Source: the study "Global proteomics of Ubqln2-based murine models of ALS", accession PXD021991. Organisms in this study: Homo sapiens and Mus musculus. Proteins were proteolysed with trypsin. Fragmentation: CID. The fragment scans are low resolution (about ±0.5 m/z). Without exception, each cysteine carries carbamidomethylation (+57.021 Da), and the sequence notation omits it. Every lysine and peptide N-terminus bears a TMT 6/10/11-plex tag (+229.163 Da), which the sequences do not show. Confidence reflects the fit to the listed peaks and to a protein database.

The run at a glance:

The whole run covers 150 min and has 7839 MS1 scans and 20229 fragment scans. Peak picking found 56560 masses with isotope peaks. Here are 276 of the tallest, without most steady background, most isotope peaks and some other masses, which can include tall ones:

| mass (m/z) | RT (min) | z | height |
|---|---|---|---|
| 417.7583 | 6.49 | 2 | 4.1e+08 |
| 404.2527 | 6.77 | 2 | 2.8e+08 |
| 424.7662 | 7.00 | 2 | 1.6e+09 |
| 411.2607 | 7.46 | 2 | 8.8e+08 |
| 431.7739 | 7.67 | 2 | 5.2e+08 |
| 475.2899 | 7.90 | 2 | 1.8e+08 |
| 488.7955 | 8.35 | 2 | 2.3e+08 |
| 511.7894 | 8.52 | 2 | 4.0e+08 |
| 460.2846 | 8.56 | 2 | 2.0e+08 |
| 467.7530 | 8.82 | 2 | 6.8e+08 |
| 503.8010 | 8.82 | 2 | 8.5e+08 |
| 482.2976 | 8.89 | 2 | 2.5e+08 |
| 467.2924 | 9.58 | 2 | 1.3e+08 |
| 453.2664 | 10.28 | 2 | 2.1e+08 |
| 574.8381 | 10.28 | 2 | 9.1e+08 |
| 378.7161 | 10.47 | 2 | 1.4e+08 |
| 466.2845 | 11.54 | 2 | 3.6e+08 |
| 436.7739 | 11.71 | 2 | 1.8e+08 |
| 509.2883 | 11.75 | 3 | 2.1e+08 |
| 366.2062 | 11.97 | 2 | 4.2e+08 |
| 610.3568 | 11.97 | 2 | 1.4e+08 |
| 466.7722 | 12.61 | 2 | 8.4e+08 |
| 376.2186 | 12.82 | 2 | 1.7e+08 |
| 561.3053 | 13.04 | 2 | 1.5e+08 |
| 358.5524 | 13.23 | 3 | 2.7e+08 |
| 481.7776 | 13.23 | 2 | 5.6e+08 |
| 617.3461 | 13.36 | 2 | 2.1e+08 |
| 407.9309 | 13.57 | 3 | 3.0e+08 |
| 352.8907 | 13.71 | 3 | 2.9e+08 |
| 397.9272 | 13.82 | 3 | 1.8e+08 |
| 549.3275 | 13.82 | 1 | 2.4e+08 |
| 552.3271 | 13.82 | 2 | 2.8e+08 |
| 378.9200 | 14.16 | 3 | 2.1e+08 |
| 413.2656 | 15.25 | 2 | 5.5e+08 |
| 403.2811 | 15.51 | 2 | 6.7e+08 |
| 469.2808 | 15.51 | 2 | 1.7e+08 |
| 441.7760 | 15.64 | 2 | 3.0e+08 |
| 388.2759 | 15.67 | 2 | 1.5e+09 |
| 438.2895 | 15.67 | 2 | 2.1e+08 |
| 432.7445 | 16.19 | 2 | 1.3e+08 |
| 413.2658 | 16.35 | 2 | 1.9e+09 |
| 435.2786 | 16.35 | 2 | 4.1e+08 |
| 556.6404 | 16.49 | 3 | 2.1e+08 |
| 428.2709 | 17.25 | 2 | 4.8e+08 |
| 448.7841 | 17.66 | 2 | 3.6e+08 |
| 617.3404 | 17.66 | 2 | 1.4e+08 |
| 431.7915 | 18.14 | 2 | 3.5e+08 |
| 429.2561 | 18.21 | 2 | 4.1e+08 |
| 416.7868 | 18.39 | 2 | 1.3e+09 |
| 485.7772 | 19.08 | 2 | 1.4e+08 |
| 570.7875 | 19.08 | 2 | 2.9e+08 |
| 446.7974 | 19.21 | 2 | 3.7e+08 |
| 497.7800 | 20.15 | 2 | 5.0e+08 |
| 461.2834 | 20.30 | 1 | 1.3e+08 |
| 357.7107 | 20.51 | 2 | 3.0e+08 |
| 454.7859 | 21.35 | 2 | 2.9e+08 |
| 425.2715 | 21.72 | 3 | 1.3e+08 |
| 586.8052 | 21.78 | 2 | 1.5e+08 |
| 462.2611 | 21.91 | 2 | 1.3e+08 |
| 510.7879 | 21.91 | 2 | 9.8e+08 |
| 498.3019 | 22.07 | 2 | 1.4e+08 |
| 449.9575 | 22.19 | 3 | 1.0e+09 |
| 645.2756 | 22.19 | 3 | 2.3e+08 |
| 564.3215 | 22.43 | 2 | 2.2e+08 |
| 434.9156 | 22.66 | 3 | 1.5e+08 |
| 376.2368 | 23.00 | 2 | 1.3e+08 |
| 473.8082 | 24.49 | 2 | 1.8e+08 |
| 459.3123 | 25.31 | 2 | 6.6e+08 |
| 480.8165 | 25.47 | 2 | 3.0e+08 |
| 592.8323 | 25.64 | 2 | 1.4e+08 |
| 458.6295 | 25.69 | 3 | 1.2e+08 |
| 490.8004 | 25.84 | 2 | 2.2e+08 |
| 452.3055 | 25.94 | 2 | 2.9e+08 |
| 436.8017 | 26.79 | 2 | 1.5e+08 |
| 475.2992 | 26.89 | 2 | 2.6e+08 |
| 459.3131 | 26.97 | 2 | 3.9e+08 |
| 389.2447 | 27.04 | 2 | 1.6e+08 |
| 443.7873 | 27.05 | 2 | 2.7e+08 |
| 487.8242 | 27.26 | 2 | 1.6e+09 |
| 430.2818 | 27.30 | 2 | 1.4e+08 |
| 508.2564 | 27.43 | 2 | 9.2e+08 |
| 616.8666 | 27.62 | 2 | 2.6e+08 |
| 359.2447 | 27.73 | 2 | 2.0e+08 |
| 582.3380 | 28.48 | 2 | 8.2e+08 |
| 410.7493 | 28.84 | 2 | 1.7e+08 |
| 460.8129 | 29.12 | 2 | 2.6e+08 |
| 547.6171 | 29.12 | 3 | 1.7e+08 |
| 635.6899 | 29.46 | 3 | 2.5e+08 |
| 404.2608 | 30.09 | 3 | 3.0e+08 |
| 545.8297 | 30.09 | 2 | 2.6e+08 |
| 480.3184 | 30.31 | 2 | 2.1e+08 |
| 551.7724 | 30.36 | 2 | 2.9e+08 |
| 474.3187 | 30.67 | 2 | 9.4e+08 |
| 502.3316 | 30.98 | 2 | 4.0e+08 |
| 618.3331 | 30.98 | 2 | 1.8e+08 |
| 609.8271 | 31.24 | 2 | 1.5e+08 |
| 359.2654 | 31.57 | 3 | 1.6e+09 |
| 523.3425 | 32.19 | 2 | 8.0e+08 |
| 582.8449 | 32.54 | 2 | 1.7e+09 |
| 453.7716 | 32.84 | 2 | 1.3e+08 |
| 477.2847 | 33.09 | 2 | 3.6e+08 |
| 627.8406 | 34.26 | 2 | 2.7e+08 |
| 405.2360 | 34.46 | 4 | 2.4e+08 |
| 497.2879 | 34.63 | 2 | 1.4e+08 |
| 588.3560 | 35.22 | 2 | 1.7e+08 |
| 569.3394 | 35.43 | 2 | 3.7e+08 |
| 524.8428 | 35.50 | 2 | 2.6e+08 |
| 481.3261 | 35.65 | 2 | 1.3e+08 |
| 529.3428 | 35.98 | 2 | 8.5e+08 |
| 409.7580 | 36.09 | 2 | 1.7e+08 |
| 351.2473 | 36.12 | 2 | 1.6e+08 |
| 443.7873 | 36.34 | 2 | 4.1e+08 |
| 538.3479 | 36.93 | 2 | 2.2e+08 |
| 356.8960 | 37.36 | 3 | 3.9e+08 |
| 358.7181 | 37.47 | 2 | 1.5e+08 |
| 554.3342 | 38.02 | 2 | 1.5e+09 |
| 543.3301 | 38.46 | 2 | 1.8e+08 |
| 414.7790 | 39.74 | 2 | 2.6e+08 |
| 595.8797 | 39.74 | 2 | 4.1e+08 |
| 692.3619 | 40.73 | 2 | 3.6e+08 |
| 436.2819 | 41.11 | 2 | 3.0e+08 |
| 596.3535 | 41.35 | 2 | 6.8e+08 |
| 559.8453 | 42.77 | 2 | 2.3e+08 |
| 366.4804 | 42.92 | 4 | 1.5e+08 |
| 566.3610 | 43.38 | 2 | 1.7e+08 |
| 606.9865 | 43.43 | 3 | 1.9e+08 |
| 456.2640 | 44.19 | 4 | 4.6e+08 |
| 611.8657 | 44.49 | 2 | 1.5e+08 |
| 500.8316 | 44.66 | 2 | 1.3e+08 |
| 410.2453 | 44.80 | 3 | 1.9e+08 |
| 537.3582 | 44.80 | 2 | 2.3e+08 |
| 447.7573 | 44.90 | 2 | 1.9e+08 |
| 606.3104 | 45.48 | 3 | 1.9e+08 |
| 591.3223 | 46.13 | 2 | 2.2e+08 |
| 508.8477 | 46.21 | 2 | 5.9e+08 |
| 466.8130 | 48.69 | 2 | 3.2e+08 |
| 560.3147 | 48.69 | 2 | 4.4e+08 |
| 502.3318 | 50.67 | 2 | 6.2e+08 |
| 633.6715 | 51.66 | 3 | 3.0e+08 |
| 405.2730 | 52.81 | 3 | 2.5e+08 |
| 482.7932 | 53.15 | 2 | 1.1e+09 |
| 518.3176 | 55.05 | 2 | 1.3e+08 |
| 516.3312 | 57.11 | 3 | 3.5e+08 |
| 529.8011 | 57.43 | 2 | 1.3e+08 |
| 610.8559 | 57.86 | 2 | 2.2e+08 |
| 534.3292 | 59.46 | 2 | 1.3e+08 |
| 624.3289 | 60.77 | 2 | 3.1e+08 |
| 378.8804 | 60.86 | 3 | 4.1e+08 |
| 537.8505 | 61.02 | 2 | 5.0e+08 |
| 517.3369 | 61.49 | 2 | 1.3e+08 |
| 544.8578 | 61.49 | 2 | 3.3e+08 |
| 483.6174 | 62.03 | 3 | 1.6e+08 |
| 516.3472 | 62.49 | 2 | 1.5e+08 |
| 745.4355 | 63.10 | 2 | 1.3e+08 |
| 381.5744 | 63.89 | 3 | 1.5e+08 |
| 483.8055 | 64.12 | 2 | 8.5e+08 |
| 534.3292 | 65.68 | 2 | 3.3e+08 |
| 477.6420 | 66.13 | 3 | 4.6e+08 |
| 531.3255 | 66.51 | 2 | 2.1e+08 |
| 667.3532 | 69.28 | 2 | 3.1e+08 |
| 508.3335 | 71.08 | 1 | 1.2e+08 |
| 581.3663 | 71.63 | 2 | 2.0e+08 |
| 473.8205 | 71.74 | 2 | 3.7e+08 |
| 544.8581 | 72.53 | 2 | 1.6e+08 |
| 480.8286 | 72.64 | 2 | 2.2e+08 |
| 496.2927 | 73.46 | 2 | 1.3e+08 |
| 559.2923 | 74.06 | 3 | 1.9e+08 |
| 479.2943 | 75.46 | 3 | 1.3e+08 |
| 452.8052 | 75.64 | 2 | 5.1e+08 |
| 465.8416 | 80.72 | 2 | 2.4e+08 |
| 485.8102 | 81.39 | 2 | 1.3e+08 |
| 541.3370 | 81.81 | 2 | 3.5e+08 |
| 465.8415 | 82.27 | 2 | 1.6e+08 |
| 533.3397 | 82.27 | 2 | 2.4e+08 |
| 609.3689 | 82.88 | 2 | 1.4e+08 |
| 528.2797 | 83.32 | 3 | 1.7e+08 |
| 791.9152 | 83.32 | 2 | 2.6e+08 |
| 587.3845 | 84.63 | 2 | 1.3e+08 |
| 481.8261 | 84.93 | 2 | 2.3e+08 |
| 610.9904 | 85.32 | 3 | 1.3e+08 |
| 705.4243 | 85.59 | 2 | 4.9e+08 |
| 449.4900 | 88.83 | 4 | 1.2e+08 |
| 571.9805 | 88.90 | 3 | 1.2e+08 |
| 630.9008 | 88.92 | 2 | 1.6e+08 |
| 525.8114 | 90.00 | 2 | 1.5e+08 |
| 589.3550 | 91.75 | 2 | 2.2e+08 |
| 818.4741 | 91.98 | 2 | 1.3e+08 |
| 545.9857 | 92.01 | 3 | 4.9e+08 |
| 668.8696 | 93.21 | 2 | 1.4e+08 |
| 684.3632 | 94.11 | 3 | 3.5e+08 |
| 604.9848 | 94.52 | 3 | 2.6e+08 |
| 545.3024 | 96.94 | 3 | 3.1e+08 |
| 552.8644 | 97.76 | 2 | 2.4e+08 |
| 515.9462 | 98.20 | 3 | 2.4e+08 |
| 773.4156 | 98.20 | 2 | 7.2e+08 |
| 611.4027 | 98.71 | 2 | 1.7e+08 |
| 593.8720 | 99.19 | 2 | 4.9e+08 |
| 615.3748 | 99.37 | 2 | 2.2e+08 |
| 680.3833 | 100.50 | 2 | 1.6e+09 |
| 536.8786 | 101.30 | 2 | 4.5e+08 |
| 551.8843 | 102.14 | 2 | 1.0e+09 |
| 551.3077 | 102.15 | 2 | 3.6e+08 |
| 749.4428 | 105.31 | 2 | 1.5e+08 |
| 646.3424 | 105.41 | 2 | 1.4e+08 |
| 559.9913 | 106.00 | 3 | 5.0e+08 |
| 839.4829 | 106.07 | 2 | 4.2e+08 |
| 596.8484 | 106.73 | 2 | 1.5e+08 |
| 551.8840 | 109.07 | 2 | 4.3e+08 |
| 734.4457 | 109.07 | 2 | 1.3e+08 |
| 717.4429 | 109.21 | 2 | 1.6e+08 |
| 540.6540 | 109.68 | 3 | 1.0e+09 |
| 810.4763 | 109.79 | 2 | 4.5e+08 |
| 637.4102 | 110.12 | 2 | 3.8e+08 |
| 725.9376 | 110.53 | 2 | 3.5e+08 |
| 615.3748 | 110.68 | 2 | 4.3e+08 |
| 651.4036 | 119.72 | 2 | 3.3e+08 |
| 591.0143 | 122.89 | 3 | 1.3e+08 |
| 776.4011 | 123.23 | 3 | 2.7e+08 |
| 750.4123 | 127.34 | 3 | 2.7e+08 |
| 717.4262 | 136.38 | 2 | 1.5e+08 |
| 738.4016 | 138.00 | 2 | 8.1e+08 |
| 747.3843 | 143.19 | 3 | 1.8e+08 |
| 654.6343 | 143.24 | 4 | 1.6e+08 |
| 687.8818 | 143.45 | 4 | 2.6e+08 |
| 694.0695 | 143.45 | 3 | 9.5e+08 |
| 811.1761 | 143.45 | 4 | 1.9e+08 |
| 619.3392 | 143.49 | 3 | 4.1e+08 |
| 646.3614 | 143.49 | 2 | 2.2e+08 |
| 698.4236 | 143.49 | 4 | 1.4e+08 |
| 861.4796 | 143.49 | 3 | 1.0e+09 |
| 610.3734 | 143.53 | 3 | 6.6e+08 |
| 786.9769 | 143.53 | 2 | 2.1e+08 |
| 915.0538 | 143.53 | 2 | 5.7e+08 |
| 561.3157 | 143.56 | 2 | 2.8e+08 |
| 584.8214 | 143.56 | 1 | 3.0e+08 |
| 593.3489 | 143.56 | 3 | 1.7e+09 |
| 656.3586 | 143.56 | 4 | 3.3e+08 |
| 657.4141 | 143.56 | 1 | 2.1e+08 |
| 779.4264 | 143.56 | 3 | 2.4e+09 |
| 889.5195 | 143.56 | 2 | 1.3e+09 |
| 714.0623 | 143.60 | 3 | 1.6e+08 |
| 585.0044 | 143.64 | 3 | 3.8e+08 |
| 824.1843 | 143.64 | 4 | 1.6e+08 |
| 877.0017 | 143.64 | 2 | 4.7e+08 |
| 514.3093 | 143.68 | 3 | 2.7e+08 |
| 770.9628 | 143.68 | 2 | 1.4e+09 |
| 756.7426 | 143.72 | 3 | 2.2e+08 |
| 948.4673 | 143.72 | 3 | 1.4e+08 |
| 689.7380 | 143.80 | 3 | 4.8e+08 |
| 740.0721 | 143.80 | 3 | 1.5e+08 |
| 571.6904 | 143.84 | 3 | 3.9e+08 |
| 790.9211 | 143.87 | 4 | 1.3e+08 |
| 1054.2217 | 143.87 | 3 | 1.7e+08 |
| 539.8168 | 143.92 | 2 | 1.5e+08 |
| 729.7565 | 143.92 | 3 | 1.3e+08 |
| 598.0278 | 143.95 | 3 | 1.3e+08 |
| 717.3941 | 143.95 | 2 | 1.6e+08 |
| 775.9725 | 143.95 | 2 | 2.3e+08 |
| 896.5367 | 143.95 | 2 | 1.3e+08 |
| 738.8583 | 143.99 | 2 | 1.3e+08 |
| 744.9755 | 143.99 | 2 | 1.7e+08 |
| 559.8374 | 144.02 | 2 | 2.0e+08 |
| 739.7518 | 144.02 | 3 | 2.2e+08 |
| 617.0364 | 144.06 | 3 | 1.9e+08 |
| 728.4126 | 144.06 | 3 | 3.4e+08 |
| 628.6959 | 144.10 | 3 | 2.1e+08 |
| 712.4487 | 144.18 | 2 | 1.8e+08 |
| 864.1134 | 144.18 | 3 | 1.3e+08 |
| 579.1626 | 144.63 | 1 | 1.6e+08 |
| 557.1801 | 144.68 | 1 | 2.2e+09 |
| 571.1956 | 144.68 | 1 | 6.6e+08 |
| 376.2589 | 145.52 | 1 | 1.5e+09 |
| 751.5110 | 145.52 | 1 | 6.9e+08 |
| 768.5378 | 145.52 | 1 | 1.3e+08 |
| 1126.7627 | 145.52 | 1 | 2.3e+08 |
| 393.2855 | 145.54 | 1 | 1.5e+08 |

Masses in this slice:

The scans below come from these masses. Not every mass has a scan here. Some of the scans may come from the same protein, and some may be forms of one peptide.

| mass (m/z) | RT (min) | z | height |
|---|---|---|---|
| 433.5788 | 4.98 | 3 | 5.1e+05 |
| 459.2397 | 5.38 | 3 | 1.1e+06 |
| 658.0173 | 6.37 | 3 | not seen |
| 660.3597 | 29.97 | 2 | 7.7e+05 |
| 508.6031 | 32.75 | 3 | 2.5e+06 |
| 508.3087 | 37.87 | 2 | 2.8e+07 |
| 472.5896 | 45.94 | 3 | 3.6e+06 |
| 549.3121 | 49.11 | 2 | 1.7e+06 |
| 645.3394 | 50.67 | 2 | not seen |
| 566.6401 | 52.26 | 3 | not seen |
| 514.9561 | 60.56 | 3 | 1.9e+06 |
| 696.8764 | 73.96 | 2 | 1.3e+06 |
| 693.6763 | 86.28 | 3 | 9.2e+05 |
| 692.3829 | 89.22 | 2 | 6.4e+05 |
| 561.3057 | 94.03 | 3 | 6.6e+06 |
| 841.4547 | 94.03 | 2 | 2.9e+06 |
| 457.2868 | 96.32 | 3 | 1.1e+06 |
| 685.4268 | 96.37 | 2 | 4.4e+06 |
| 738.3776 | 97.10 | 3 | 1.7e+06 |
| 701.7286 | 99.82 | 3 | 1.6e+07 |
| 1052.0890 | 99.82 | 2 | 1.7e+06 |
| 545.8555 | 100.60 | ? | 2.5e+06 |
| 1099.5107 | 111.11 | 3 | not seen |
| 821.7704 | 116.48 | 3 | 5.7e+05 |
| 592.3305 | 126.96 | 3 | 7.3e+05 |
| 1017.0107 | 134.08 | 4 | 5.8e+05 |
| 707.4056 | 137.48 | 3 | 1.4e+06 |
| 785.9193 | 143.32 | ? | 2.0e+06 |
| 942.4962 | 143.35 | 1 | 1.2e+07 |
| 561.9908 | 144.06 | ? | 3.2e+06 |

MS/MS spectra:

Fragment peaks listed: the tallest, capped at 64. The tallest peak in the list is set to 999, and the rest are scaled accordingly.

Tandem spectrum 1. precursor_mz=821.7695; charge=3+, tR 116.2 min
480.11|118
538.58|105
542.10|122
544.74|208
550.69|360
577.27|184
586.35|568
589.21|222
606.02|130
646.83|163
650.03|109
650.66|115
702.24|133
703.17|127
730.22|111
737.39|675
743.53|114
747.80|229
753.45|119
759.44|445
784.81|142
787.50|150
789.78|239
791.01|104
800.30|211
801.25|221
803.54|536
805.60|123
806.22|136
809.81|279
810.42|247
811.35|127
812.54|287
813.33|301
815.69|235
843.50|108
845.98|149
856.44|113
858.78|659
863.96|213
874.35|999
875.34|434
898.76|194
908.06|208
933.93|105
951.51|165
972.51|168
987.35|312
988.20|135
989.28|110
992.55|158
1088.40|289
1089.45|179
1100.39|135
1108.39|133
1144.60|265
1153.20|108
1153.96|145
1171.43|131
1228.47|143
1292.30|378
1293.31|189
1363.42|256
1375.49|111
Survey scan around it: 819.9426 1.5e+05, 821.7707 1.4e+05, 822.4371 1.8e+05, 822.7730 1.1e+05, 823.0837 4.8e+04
Fragment ions: 480.11 -> y4, 544.74 -> y10^2+, 550.69 -> b9^2+, 586.35 -> b10^2+, 589.21 -> b4, 646.83 -> y12^2+, 702.24 -> b5, 737.39 -> y7, 759.44 -> b6, 803.54 -> y15^2+, 815.69 -> prec-H2O^3+, 856.44 -> y8-H2O, 863.96 -> b15^2+, 874.35 -> y8, 875.34 -> y8 isotope, 972.51 -> b8, 987.35 -> y9, 988.20 -> y9 isotope, 992.55 -> b18^2+, 1088.40 -> y10, 1089.45 -> y10 isotope, 1100.39 -> b9 or b20-H2O^2+, 1171.43 -> b10, 1228.47 -> b11, 1292.30 -> y12, 1293.31 -> y12 isotope, 1363.42 -> y13, 1375.49 -> b12
Proposed sequence: GSTNLGVNQAGFTLHSAVYAAR (confidence 99%)
Protein: Alpha-adducin (Add1, Q9QYC0)

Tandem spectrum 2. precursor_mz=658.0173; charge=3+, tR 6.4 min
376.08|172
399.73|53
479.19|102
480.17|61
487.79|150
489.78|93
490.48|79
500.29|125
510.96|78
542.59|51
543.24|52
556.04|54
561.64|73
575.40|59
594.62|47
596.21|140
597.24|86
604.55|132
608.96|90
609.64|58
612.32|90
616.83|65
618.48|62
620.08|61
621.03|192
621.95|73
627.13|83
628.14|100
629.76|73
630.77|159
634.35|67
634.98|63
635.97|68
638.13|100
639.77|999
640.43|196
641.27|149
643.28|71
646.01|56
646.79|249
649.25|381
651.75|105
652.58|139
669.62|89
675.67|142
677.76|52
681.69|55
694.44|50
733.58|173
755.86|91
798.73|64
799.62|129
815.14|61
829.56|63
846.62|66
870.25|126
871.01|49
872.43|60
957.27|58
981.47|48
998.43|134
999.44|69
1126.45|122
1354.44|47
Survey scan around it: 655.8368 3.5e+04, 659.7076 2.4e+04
Fragment ions: 376.08 -> y1, 487.79 -> y7^2+, 596.21 -> b3-H2O, 621.03 -> b8^2+, 640.43 -> b9-H2O^2+, 649.25 -> b9^2+, 677.76 -> b10^2+, 870.25 -> b5, 998.43 -> b6, 999.44 -> b6 isotope, 1126.45 -> b7, 1354.44 -> b10
Proposed sequence: QQQQQQQNGGQNK (confidence 99%)
Protein: Homeobox protein OTX2 (Otx2, P80206)

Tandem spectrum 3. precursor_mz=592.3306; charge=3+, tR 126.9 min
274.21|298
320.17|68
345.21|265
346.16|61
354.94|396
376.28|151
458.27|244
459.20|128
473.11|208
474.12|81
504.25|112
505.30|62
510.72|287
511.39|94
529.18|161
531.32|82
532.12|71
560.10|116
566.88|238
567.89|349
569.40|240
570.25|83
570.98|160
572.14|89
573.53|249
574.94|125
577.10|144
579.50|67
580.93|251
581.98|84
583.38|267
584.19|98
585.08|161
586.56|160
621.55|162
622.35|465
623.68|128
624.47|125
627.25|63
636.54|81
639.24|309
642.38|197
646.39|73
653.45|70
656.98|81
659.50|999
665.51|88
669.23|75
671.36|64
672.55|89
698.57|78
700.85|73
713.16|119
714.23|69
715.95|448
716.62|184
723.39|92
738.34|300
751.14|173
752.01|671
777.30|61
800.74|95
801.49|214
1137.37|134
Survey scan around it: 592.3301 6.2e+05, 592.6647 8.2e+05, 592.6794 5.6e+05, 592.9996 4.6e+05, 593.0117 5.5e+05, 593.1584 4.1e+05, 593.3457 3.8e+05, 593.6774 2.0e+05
Fragment ions: 274.21 -> y2, 345.21 -> y3, 458.27 -> y4, 529.18 -> y5, 531.32 -> a3, 586.56 -> prec-H2O^3+, 642.38 -> y6, 646.39 -> b4, 659.50 -> b11^2+, 715.95 -> b12^2+
Proposed sequence: EISSTGEEALALAVR (confidence 90%)
Protein: Nucleolar protein 6 (Nol6, Q8R5K4)

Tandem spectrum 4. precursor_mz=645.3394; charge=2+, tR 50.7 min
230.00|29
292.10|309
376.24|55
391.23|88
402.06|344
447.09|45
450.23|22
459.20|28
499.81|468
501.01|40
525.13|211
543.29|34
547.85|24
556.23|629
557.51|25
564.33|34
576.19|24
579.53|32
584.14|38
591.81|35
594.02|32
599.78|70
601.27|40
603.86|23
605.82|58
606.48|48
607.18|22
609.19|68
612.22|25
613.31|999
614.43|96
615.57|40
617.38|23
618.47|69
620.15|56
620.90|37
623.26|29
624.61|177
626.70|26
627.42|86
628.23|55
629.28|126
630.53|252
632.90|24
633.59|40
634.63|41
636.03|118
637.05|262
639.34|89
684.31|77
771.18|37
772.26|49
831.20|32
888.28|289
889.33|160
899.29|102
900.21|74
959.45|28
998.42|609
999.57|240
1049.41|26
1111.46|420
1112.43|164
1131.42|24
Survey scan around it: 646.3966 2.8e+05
Fragment ions: 292.10 -> y2, 391.23 -> y3, 402.06 -> b2, 459.20 -> b3, 556.23 -> b4, 636.03 -> prec-H2O^2+, 637.05 -> prec-NH3^2+, 684.31 -> b5, 771.18 -> b6, 831.20 -> y7, 888.28 -> y8, 889.33 -> y8 isotope, 899.29 -> b7, 900.21 -> b7 isotope, 959.45 -> y9, 998.42 -> b8, 999.57 -> b8 isotope, 1111.46 -> b9, 1112.43 -> b9 isotope
Proposed sequence: TAGPQSQVLC (confidence 99%)
Protein: Alpha-adducin (Add1, Q9QYC0)

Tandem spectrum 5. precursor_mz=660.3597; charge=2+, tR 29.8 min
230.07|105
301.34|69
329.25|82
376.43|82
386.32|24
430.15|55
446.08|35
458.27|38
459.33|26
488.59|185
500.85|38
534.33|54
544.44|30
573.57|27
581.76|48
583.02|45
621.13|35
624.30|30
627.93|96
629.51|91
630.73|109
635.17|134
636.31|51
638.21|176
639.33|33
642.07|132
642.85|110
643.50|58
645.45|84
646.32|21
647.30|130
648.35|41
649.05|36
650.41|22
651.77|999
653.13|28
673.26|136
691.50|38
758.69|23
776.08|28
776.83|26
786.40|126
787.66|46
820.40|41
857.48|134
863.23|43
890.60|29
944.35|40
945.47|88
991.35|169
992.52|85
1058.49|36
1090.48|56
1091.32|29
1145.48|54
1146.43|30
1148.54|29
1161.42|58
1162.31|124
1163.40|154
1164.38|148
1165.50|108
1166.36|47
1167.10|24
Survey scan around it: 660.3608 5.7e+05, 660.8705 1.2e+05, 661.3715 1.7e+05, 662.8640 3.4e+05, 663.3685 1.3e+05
Fragment ions: 301.34 -> a1, 329.25 -> b1, 376.43 -> y3, 430.15 -> b2, 534.33 -> y5, 544.44 -> b3, 645.45 -> a4, 647.30 -> y6, 648.35 -> y6 isotope, 651.77 -> prec-H2O^2+, 673.26 -> b4, 786.40 -> b5, 857.48 -> b6, 944.35 -> b7, 991.35 -> y9, 992.52 -> y9 isotope, 1058.49 -> b8, 1145.48 -> b9, 1146.43 -> b9 isotope
Proposed sequence: VTNEIASNSR (confidence 99%)
Protein: DNA repair endonuclease XPF (Ercc4, Q9QZD4)

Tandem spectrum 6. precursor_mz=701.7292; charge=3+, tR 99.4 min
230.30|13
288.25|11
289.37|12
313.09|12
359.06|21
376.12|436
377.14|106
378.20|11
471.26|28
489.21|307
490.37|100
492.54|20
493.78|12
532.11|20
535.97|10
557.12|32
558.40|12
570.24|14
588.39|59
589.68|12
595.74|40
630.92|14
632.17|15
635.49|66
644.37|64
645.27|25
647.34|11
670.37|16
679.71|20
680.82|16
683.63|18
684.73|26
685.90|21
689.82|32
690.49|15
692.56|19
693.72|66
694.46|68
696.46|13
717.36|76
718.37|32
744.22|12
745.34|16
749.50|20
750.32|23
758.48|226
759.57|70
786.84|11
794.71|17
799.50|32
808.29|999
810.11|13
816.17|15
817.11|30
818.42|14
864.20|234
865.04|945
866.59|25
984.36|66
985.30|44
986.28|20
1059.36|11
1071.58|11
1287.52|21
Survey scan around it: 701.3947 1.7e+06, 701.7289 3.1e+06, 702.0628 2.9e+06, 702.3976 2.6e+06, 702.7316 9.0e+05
Fragment ions: 376.12 -> y1, 377.14 -> y1 isotope, 471.26 -> y2-H2O, 489.21 -> y2, 490.37 -> y2 isotope, 557.12 -> b3, 588.39 -> y3, 684.73 -> b12-H2O^2+, 693.72 -> b12^2+, 717.36 -> y4, 718.37 -> y4 isotope, 758.48 -> b13^2+, 808.29 -> b14^2+, 864.20 -> b15^2+ or y15-H2O^2+, 984.36 -> b8, 985.30 -> b8 isotope, 1287.52 -> b11
Proposed sequence: QAQSPSGVSSEVEVLK (confidence 99%)
Protein: Liprin-alpha-2 (Ppfia2, Q8BSS9) (or a close relative)

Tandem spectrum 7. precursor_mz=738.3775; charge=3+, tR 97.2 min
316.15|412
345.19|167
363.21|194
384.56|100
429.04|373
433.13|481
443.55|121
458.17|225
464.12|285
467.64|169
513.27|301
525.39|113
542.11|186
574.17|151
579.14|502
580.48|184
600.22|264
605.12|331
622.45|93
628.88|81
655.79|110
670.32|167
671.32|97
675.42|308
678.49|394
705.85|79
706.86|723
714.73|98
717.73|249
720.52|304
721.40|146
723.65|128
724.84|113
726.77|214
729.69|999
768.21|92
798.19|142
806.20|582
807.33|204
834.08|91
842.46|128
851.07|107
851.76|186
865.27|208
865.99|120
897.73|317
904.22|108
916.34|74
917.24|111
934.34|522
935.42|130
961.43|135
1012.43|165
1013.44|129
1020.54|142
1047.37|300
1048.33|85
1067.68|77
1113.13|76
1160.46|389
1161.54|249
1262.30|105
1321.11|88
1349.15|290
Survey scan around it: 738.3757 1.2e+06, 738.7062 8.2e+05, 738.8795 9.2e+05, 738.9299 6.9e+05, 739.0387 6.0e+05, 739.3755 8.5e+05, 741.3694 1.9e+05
Fragment ions: 316.15 -> a1, 433.13 -> y8^2+, 513.27 -> y4, 525.39 -> y10-H2O^2+, 574.17 -> b10^2+, 600.22 -> y5, 622.45 -> b11-H2O^2+, 655.79 -> y12^2+, 705.85 -> y13^2+, 723.65 -> b13^2+, 768.21 -> y7, 851.07 -> b16^2+, 865.27 -> y8, 1067.68 -> y10
Proposed sequence: NSAGGTSVGWDSPPASPLQR (confidence 99%)
Protein: Alpha-1-syntrophin (Snta1, Q61234)

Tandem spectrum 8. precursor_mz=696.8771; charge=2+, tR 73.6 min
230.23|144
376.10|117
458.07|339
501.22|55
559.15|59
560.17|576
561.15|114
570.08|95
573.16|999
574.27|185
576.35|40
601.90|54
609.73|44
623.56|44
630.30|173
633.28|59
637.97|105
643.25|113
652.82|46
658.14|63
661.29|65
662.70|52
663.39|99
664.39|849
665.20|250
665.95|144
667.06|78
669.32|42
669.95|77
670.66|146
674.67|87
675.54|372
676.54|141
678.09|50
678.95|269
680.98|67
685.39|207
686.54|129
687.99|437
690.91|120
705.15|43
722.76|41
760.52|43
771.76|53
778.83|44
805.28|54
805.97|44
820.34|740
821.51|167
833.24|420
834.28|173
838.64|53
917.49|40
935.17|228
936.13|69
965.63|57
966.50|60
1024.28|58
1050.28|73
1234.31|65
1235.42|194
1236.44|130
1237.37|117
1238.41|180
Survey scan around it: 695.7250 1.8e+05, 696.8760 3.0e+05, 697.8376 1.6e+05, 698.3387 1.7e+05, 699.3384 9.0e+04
Fragment ions: 458.07 -> y4 or b2, 665.95 -> y6, 667.06 -> y6 isotope, 669.95 -> b4, 687.99 -> prec-H2O^2+, 705.15 -> y7-H2O, 935.17 -> y9 or b7
Proposed sequence: DLPDGHAVSPR (confidence 65%)
Protein: Calmodulin-regulated spectrin-associated protein 3 (Camsap3, Q80VC9), if the peptide is right

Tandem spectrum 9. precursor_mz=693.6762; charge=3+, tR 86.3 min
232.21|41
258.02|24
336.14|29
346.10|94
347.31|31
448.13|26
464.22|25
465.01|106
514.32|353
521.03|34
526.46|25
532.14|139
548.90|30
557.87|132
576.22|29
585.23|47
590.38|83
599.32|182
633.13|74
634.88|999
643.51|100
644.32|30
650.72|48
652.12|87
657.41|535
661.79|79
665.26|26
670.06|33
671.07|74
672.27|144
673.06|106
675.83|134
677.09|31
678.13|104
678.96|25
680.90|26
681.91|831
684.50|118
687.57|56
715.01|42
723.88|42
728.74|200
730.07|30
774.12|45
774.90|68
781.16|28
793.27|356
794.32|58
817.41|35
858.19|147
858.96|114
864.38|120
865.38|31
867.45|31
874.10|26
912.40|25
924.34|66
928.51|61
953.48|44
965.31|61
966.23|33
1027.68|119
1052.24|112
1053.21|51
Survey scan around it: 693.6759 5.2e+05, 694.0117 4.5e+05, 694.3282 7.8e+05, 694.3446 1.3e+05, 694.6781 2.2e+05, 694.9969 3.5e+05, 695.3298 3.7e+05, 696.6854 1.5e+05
Fragment ions: 232.21 -> y2, 346.10 -> y3, 514.32 -> b8^2+, 532.14 -> y4, 557.87 -> b9^2+, 576.22 -> y10^2+, 599.32 -> b10-H2O^2+, 633.13 -> y5, 634.88 -> b11-H2O^2+, 723.88 -> b12^2+, 793.27 -> y6, 794.32 -> y6 isotope, 864.38 -> y7, 865.38 -> y7 isotope, 867.45 -> b14^2+, 924.34 -> b15^2+, 928.51 -> b7, 965.31 -> y8, 966.23 -> y8 isotope, 1027.68 -> b8, 1052.24 -> y9, 1053.21 -> y9 isotope
Proposed sequence: AAEGIQEVSTACTWNGR (confidence 99%)
Protein: Alpha-1-syntrophin (Snta1, Q61234)

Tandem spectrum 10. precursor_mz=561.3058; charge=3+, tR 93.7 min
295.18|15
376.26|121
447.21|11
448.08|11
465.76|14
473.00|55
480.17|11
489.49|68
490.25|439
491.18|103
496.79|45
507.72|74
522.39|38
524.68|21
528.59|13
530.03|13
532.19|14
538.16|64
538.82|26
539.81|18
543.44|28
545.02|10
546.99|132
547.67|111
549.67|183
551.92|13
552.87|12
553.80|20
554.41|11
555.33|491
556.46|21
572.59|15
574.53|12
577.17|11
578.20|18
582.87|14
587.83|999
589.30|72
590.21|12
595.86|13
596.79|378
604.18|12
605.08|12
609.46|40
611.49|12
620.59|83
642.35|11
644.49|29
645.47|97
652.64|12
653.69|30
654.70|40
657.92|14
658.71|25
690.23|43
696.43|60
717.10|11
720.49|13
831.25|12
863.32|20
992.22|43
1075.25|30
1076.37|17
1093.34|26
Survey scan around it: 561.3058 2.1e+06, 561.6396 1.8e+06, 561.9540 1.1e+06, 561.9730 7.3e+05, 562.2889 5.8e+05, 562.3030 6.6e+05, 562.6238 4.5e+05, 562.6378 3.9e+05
Fragment ions: 376.26 -> y1, 490.25 -> y2, 491.18 -> y2 isotope, 496.79 -> b7^2+, 538.16 -> b8-H2O^2+, 546.99 -> b8^2+, 555.33 -> prec-H2O^3+, 587.83 -> b9-H2O^2+, 589.30 -> y3, 590.21 -> y3 isotope, 596.79 -> b9^2+, 653.69 -> b10^2+, 690.23 -> y4, 863.32 -> b6, 992.22 -> b7, 1093.34 -> b8
Proposed sequence: INGMSMETVNK (confidence 99%)
Protein: Neural cell adhesion molecule L1 (L1cam, Q6PGJ3)

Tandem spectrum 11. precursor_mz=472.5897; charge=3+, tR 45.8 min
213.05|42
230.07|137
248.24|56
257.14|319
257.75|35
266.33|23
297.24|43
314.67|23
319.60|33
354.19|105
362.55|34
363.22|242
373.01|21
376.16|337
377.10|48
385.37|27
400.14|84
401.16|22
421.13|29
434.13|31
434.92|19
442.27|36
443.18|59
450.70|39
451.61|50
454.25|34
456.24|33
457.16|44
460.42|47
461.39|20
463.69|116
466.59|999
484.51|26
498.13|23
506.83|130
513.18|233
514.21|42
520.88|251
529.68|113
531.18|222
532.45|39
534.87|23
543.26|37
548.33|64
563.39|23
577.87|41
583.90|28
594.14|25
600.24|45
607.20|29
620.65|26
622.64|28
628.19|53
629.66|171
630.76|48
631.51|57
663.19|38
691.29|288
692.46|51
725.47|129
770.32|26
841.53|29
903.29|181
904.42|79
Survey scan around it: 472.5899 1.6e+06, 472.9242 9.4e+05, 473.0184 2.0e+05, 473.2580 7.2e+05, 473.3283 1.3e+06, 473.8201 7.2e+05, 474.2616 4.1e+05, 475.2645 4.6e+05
Fragment ions: 257.14 -> y2^2+, 354.19 -> y4-H2O^2+, 363.22 -> y4^2+, 376.16 -> y1, 377.10 -> y1 isotope, 400.14 -> b2, 401.16 -> b2 isotope, 466.59 -> prec-H2O^3+, 513.18 -> y2, 514.21 -> y2 isotope, 520.88 -> b7^2+, 531.18 -> b3, 628.19 -> y3, 691.29 -> b4, 692.46 -> b4 isotope, 903.29 -> b6, 904.42 -> b6 isotope
Proposed sequence: GLMCPDHK (confidence 99%)
Protein: Tripartite motif-containing protein 46 (Trim46, Q7TNM2)

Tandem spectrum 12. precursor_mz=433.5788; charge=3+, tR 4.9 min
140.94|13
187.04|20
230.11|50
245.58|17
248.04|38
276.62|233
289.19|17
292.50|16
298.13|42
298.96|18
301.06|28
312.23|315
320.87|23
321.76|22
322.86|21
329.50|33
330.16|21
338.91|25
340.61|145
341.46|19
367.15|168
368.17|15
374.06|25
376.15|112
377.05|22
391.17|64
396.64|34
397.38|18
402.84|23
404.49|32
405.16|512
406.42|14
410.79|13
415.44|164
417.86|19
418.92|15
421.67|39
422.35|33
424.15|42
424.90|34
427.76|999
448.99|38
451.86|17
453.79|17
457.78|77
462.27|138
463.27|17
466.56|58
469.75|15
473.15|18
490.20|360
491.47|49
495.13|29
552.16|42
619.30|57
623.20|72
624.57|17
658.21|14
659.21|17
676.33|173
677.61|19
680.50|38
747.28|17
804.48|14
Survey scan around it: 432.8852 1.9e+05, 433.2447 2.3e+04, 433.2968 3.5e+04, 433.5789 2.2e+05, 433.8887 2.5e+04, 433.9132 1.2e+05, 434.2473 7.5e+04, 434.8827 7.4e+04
Fragment ions: 248.04 -> b2^2+, 276.62 -> b3^2+, 312.23 -> b4^2+, 340.61 -> b5^2+, 367.15 -> b1, 368.17 -> b1 isotope, 374.06 -> y5^2+, 376.15 -> y1, 377.05 -> y1 isotope, 402.84 -> y6^2+, 405.16 -> b6^2+, 427.76 -> prec-H2O^3+, 462.27 -> b7^2+, 490.20 -> y2, 495.13 -> b2, 552.16 -> b3, 619.30 -> y3, 623.20 -> b4, 676.33 -> y4
Proposed sequence: HQGAGENK (confidence 99%)
Protein: Solute carrier family 35 member F1 (Slc35f1, Q8BGK5)

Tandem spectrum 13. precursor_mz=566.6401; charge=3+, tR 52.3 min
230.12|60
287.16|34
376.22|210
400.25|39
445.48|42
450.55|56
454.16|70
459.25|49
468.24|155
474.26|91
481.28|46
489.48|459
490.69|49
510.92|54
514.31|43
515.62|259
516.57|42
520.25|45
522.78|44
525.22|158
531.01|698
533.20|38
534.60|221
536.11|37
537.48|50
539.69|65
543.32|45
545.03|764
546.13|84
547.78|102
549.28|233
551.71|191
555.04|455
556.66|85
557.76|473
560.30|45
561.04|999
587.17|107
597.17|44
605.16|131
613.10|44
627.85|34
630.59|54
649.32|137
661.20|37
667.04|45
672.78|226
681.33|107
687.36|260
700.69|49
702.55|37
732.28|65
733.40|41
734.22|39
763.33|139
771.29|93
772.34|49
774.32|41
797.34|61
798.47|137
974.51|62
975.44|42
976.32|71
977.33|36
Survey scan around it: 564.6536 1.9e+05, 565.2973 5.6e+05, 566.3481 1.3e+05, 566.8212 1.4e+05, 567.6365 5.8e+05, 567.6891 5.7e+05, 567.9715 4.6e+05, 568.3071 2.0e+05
Fragment ions: 376.22 -> y1, 468.24 -> b6^2+, 474.26 -> b2, 489.48 -> y2, 525.22 -> b7^2+, 556.66 -> y7^2+, 587.17 -> b3, 605.16 -> b8^2+, 649.32 -> y3, 763.33 -> y4, 798.47 -> b5
Proposed sequence: DELPNHNCIK (confidence 90%)
Protein: E3 ubiquitin-protein ligase NRDP1 (Rnf41, Q8BH75)

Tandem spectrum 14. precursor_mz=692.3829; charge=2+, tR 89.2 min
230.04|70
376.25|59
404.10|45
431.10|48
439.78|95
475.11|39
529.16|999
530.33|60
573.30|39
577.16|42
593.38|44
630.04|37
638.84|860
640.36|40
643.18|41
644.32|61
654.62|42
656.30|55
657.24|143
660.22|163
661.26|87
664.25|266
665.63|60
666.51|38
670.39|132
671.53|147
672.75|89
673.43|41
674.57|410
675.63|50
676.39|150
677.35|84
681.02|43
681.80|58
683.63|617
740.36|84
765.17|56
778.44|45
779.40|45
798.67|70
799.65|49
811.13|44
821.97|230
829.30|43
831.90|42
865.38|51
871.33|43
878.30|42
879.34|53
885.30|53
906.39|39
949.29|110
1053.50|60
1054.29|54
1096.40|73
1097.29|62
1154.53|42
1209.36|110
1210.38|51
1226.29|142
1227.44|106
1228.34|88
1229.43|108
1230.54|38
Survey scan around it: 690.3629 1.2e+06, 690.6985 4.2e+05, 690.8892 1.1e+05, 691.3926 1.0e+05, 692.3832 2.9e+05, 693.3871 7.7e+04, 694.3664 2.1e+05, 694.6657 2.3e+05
Fragment ions: 573.30 -> b3, 577.16 -> y5, 644.32 -> b4, 683.63 -> prec-H2O^2+, 740.36 -> y6, 878.30 -> b6, 949.29 -> b7, 1053.50 -> y9, 1096.40 -> b8, 1097.29 -> b8 isotope, 1209.36 -> b9, 1210.38 -> b9 isotope
Proposed sequence: TNQAYAAFLR (confidence 90%)
Protein: Membrane-associated phosphatidylinositol transfer protein 1 (Pitpnm1, O35954)

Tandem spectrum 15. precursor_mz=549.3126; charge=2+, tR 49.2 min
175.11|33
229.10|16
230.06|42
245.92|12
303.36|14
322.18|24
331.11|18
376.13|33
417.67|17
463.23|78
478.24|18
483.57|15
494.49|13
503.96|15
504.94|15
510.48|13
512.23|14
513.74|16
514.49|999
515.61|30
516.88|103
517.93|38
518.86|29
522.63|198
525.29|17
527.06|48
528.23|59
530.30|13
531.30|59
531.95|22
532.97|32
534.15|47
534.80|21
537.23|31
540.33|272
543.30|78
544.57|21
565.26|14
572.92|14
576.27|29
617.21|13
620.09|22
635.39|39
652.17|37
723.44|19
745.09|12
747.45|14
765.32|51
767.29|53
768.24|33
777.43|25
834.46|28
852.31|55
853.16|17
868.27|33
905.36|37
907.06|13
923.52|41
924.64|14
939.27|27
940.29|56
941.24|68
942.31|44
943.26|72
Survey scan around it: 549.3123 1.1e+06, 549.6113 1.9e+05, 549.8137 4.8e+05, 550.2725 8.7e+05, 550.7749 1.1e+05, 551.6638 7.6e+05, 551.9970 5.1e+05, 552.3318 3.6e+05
Fragment ions: 175.11 -> y1, 537.23 -> a3, 540.33 -> prec-H2O^2+, 620.09 -> y6, 652.17 -> b4, 765.32 -> b5, 767.29 -> y7, 768.24 -> y7 isotope, 834.46 -> b6-H2O, 852.31 -> b6, 853.16 -> b6 isotope, 905.36 -> b7-H2O, 923.52 -> b7, 924.64 -> b7 isotope
Proposed sequence: TFSSLSAR (confidence 99%)
Protein: Cilia- and flagella-associated protein 300 (Cfap300, Q8CC70)

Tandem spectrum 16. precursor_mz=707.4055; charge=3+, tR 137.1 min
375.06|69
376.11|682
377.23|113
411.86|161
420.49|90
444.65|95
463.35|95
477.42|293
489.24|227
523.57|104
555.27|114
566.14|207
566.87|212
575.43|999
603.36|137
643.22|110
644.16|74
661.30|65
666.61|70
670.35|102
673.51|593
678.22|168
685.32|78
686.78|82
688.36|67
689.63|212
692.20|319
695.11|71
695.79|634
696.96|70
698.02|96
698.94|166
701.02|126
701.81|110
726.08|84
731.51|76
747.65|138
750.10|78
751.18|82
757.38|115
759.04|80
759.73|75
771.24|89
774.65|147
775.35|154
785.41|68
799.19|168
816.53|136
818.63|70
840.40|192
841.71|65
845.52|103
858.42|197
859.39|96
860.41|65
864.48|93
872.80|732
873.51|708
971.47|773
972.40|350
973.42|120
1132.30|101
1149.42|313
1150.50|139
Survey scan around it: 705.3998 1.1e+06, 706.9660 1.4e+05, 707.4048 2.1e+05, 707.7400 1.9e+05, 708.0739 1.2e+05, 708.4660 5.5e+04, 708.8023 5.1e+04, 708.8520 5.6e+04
Fragment ions: 376.11 -> y1, 377.23 -> y1 isotope, 489.24 -> y2, 575.43 -> y8^2+, 603.36 -> y3, 670.35 -> b4, 673.51 -> b10^2+, 726.08 -> y11^2+, 757.38 -> y5-H2O, 771.24 -> b5, 775.35 -> y5, 816.53 -> b13^2+, 840.40 -> b6-H2O, 858.42 -> b6, 859.39 -> b6 isotope, 872.80 -> b14^2+, 971.47 -> b7, 972.40 -> b7 isotope, 1149.42 -> y8, 1150.50 -> y8 isotope
Proposed sequence: TLPETSLPNYATNLK (confidence 99%)
Protein: Hyccin (Hycc1, Q6P9N1)

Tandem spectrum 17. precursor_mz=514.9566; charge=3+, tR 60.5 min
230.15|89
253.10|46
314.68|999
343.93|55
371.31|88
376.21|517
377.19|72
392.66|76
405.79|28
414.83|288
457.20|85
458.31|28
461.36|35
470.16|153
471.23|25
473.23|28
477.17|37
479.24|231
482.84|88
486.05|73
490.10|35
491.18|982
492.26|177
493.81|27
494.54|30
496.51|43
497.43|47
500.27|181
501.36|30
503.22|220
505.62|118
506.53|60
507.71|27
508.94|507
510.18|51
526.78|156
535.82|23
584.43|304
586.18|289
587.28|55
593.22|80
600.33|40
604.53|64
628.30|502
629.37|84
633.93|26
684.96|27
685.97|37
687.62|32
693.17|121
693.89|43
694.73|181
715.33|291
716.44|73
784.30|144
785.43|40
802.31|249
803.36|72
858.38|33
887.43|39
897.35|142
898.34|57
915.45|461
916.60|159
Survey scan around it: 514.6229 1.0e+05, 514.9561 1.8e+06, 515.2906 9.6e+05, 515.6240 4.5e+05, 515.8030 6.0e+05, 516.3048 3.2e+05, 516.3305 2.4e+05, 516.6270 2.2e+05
Fragment ions: 314.68 -> y3^2+, 371.31 -> y4^2+, 376.21 -> y1, 377.19 -> y1 isotope, 414.83 -> y5^2+, 457.20 -> b2, 470.16 -> y6-H2O^2+, 473.23 -> y2-H2O, 479.24 -> y6^2+, 491.18 -> y2, 492.26 -> y2 isotope, 508.94 -> prec-H2O^3+, 526.78 -> b7^2+, 584.43 -> b8^2+, 586.18 -> b3, 587.28 -> b3 isotope, 600.33 -> y8^2+, 628.30 -> y3, 629.37 -> y3 isotope, 715.33 -> b4, 716.44 -> b4 isotope, 784.30 -> b5-H2O, 785.43 -> b5-H2O isotope, 802.31 -> b5, 803.36 -> b5 isotope, 915.45 -> b6, 916.60 -> b6 isotope
Proposed sequence: NLEESLHDK (confidence 99%)
Protein: Liprin-alpha-2 (Ppfia2, Q8BSS9)

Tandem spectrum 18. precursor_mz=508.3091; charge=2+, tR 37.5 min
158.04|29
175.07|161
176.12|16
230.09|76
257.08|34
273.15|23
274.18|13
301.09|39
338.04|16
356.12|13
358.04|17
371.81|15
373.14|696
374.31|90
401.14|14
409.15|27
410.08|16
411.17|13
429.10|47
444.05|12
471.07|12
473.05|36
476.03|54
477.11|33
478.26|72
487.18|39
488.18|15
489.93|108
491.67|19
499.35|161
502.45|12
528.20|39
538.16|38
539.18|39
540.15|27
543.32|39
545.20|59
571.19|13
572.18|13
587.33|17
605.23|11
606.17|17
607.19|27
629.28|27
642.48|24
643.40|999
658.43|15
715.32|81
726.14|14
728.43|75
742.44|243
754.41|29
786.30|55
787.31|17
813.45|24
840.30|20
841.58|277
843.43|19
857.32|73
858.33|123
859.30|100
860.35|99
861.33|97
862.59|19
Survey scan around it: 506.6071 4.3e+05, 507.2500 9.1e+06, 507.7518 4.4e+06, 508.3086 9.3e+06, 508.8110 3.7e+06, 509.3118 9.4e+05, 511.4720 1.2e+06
Fragment ions: 158.04 -> y1-NH3, 175.07 -> y1, 257.08 -> y2-NH3, 273.15 -> a1, 301.09 -> b1, 373.14 -> y3, 374.31 -> y3 isotope, 429.10 -> b3, 499.35 -> prec-H2O^2+, 528.20 -> b4, 643.40 -> b5, 715.32 -> y7, 742.44 -> b6, 813.45 -> a7, 841.58 -> b7
Proposed sequence: AGAVDVVR (confidence 99%)
Protein: Membrane-associated phosphatidylinositol transfer protein 1 (Pitpnm1, O35954) (or a close relative)

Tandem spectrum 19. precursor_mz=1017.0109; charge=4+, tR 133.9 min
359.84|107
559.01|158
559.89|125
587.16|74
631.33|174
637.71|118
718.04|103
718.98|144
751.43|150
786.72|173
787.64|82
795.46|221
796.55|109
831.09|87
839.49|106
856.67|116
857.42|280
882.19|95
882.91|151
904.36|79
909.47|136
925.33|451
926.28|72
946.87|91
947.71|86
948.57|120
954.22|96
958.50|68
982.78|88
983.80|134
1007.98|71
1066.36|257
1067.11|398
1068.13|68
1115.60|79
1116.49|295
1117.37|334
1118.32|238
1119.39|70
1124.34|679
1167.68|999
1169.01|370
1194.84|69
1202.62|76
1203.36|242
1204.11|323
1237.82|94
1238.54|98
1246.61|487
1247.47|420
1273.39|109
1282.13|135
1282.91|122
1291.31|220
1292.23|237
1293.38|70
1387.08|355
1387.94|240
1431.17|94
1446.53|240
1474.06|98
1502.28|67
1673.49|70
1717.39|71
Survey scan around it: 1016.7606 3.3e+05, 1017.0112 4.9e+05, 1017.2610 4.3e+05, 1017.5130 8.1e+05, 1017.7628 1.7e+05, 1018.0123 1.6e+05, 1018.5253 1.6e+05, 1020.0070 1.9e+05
Fragment ions: 359.84 -> y5^2+, 559.01 -> a3 or b8^2+, 587.16 -> b3, 631.33 -> y4, 718.04 -> y5, 751.43 -> b12^2+, 795.46 -> y12^2+, 882.19 -> y14^2+, 904.36 -> b6, 909.47 -> b16^2+, 925.33 -> y25^3+, 946.87 -> y15^2+, 948.57 -> y7 or y26-NH3^3+, 954.22 -> y26^3+, 1066.36 -> y18^2+, 1117.37 -> b8, 1118.32 -> b8 isotope, 1124.34 -> y19^2+, 1167.68 -> y20^2+, 1203.36 -> y21^2+, 1204.11 -> b9, 1246.61 -> y22^2+, 1282.13 -> y23^2+, 1291.31 -> b10, 1387.08 -> y25^2+, 1431.17 -> y26^2+, 1446.53 -> b26^2+, 1474.06 -> y27^2+, 1673.49 -> b30^2+, 1717.39 -> b31^2+
Proposed sequence: EDLESTNVSSPLASASDPAAESSPYRPQMVSPASK isolated at M+1 (confidence 99%)
Protein: Protein TMED8 (Tmed8, Q3UHI4)

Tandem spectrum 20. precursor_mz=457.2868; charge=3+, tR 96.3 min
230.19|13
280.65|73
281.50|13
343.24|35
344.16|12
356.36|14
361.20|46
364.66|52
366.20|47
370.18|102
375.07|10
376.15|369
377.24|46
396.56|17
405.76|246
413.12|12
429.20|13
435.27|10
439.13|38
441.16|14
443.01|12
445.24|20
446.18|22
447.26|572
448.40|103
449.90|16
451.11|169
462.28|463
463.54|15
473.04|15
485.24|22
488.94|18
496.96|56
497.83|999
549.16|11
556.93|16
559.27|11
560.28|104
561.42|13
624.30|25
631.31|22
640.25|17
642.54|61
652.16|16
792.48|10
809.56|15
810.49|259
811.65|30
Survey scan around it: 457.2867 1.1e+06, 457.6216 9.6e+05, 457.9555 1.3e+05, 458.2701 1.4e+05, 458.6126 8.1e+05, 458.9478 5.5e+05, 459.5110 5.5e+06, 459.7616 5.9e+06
Fragment ions: 280.65 -> y3^2+, 343.24 -> b1, 361.20 -> b5-H2O^2+, 364.66 -> y5^2+, 370.18 -> b5^2+, 376.15 -> y1, 377.24 -> y1 isotope, 405.76 -> b6^2+, 447.26 -> y2, 448.40 -> y2 isotope, 462.28 -> b7^2+, 497.83 -> b8^2+, 560.28 -> y3, 561.42 -> y3 isotope, 624.30 -> b4-H2O, 631.31 -> y4, 642.54 -> b4, 810.49 -> b6, 811.65 -> b6 isotope
Proposed sequence: LPDSPALAK (confidence 99%)
Protein: Stromal interaction molecule 1 (Stim1, P70302)

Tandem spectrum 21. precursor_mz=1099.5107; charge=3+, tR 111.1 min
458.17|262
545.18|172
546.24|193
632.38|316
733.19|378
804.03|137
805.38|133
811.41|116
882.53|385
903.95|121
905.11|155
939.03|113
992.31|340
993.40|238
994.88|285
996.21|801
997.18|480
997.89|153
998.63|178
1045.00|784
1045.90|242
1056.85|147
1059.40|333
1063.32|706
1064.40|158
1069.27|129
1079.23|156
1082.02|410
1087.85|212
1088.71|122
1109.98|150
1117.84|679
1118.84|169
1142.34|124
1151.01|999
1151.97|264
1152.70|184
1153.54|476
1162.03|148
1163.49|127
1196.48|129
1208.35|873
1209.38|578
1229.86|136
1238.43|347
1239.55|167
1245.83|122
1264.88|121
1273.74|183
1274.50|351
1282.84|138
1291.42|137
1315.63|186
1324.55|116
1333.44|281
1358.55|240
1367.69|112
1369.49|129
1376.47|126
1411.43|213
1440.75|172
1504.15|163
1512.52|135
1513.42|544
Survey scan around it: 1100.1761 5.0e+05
Fragment ions: 458.17 -> y4, 545.18 -> y5, 632.38 -> y6, 733.19 -> y7, 804.03 -> y8, 811.41 -> b5, 882.53 -> b6, 903.95 -> b15^2+, 905.11 -> y9, 939.03 -> y19^2+, 992.31 -> y10, 993.40 -> y10 isotope, 994.88 -> b17-H2O^2+, 996.21 -> b7 or y20^2+, 1045.00 -> y21^2+, 1063.32 -> y11, 1064.40 -> y11 isotope, 1117.84 -> b19^2+, 1151.01 -> y23^2+, 1196.48 -> b21^2+, 1208.35 -> b9 or y24^2+, 1282.84 -> b23^2+, 1333.44 -> b24^2+, 1367.69 -> b25-H2O^2+, 1376.47 -> b25^2+, 1504.15 -> b28-H2O^2+, 1513.42 -> b28^2+
Proposed sequence: TFSDMANPDPDGSQNSLQVASTATSSGEPR (confidence 90%)
Protein: Membrane-associated phosphatidylinositol transfer protein 1 (Pitpnm1, O35954)

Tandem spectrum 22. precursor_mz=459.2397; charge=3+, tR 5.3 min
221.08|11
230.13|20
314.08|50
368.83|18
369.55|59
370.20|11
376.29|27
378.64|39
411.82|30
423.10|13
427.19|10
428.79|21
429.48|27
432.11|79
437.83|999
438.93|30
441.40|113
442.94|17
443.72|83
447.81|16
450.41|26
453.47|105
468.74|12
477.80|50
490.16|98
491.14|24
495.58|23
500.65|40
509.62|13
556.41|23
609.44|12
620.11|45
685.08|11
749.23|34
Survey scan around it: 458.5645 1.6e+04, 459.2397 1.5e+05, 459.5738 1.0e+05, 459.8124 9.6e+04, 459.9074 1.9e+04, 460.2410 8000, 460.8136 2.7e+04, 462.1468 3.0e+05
Fragment ions: 314.08 -> y3^2+, 376.29 -> y1, 378.64 -> y4^2+, 443.72 -> b5^2+ or y5^2+, 453.47 -> prec-H2O^3+, 490.16 -> y2, 620.11 -> b3, 749.23 -> b4
Proposed sequence: M(+15.99)NEEHNK (confidence 99%)
Protein: Liprin-alpha-2 (Ppfia2, Q8BSS9) (or a close relative)

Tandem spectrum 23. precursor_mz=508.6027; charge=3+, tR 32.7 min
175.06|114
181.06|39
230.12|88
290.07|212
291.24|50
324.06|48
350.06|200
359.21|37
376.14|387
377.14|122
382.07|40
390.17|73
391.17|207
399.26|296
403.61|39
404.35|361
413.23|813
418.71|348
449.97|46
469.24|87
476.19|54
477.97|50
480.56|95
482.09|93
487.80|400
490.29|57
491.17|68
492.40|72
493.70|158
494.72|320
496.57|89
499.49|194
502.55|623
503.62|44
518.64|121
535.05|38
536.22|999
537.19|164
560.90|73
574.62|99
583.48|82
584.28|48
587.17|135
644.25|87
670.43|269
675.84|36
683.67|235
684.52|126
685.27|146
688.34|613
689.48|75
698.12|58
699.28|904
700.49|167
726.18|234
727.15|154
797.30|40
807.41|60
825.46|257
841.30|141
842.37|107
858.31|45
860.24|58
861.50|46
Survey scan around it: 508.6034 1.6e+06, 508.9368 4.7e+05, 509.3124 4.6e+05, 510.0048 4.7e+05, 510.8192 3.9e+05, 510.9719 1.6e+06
Fragment ions: 376.14 -> y1, 377.14 -> y1 isotope, 404.35 -> b5-H2O^2+, 413.23 -> b5^2+, 418.71 -> y4^2+, 469.24 -> y5^2+, 494.72 -> b6^2+, 502.55 -> prec-H2O^3+, 518.64 -> y6^2+, 536.22 -> y2, 537.19 -> y2 isotope, 583.48 -> y7^2+, 587.17 -> b3, 688.34 -> b4, 689.48 -> b4 isotope, 699.28 -> y3, 807.41 -> b5-H2O, 825.46 -> b5
Proposed sequence: EEVTHYCK (confidence 99%)
Protein: Tripartite motif-containing protein 46 (Trim46, Q7TNM2)

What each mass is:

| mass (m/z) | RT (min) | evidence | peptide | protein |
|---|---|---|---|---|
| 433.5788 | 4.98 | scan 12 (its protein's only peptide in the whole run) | HQGAGENK | Slc35f1 (rests on one peptide) |
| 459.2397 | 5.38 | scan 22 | M(+15.99)NEEHNK | Ppfia2 (or a close relative) |
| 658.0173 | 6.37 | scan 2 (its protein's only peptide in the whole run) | QQQQQQQNGGQNK | Otx2 (rests on one peptide) |
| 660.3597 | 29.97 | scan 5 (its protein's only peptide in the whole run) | VTNEIASNSR | Ercc4 (rests on one peptide) |
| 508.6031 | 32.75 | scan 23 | EEVTHYCK | Trim46 |
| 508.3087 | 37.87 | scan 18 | AGAVDVVR | Pitpnm1 (or a close relative) |
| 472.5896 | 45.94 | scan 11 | GLMCPDHK | Trim46 |
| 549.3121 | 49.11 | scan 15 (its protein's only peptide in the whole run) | TFSSLSAR | Cfap300 (rests on one peptide) |
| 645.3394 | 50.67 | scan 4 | TAGPQSQVLC | Add1 |
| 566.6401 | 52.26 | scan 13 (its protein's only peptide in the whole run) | DELPNHNCIK | Rnf41 (rests on one peptide) |
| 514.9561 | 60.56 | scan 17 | NLEESLHDK | Ppfia2 |
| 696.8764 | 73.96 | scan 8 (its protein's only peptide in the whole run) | DLPDGHAVSPR (uncertain) | Camsap3, if the peptide is right (rests on one peptide) |
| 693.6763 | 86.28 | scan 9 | AAEGIQEVSTACTWNGR | Snta1 |
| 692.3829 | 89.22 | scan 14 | TNQAYAAFLR | Pitpnm1 |
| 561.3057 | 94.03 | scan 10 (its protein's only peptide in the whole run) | INGMSMETVNK | L1cam (rests on one peptide) |
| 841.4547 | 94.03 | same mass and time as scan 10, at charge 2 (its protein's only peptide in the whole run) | INGMSMETVNK | L1cam (rests on one peptide) |
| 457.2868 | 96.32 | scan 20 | LPDSPALAK | Stim1 |
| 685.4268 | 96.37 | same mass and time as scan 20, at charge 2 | LPDSPALAK | Stim1 |
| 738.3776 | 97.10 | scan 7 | NSAGGTSVGWDSPPASPLQR | Snta1 |
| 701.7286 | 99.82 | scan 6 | QAQSPSGVSSEVEVLK | Ppfia2 (or a close relative) |
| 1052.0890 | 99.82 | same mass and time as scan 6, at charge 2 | QAQSPSGVSSEVEVLK | Ppfia2 (or a close relative) |
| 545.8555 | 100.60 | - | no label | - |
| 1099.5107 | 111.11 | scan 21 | TFSDMANPDPDGSQNSLQVASTATSSGEPR | Pitpnm1 |
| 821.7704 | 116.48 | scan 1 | GSTNLGVNQAGFTLHSAVYAAR | Add1 |
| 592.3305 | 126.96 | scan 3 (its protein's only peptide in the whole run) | EISSTGEEALALAVR | Nol6 (rests on one peptide) |
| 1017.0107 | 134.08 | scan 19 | EDLESTNVSSPLASASDPAAESSPYRPQMVSPASK isolated at M+1 | Tmed8 |
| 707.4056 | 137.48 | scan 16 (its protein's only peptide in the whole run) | TLPETSLPNYATNLK | Hycc1 (rests on one peptide) |
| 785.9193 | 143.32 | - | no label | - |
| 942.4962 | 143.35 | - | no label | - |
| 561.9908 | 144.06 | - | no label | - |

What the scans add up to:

- Scans 1 and 4: 2 peptides of Alpha-adducin (Add1, Q9QYC0). These scans cover residues 210-231 and 516-525 of its 735 residues.
- Scans 6, 17 and 22: 3 peptides of Liprin-alpha-2 (Ppfia2, Q8BSS9). These scans cover residues 160-175, 457-463 and 507-515 of its 1257 residues. 2 of the peptides could also come from a close relative.
- Scans 7 and 9: 2 peptides of Alpha-1-syntrophin (Snta1, Q61234). These scans cover residues 172-191 and 401-417 of its 503 residues.
- Scans 11 and 23: 2 peptides of Tripartite motif-containing protein 46 (Trim46, Q7TNM2). These scans cover residues 224-239 of its 759 residues.
- Scans 14, 18 and 21: 3 peptides of Membrane-associated phosphatidylinositol transfer protein 1 (Pitpnm1, O35954). These scans cover residues 539-548, 632-661 and 1045-1052 of its 1243 residues. 1 of the peptides could also come from a close relative.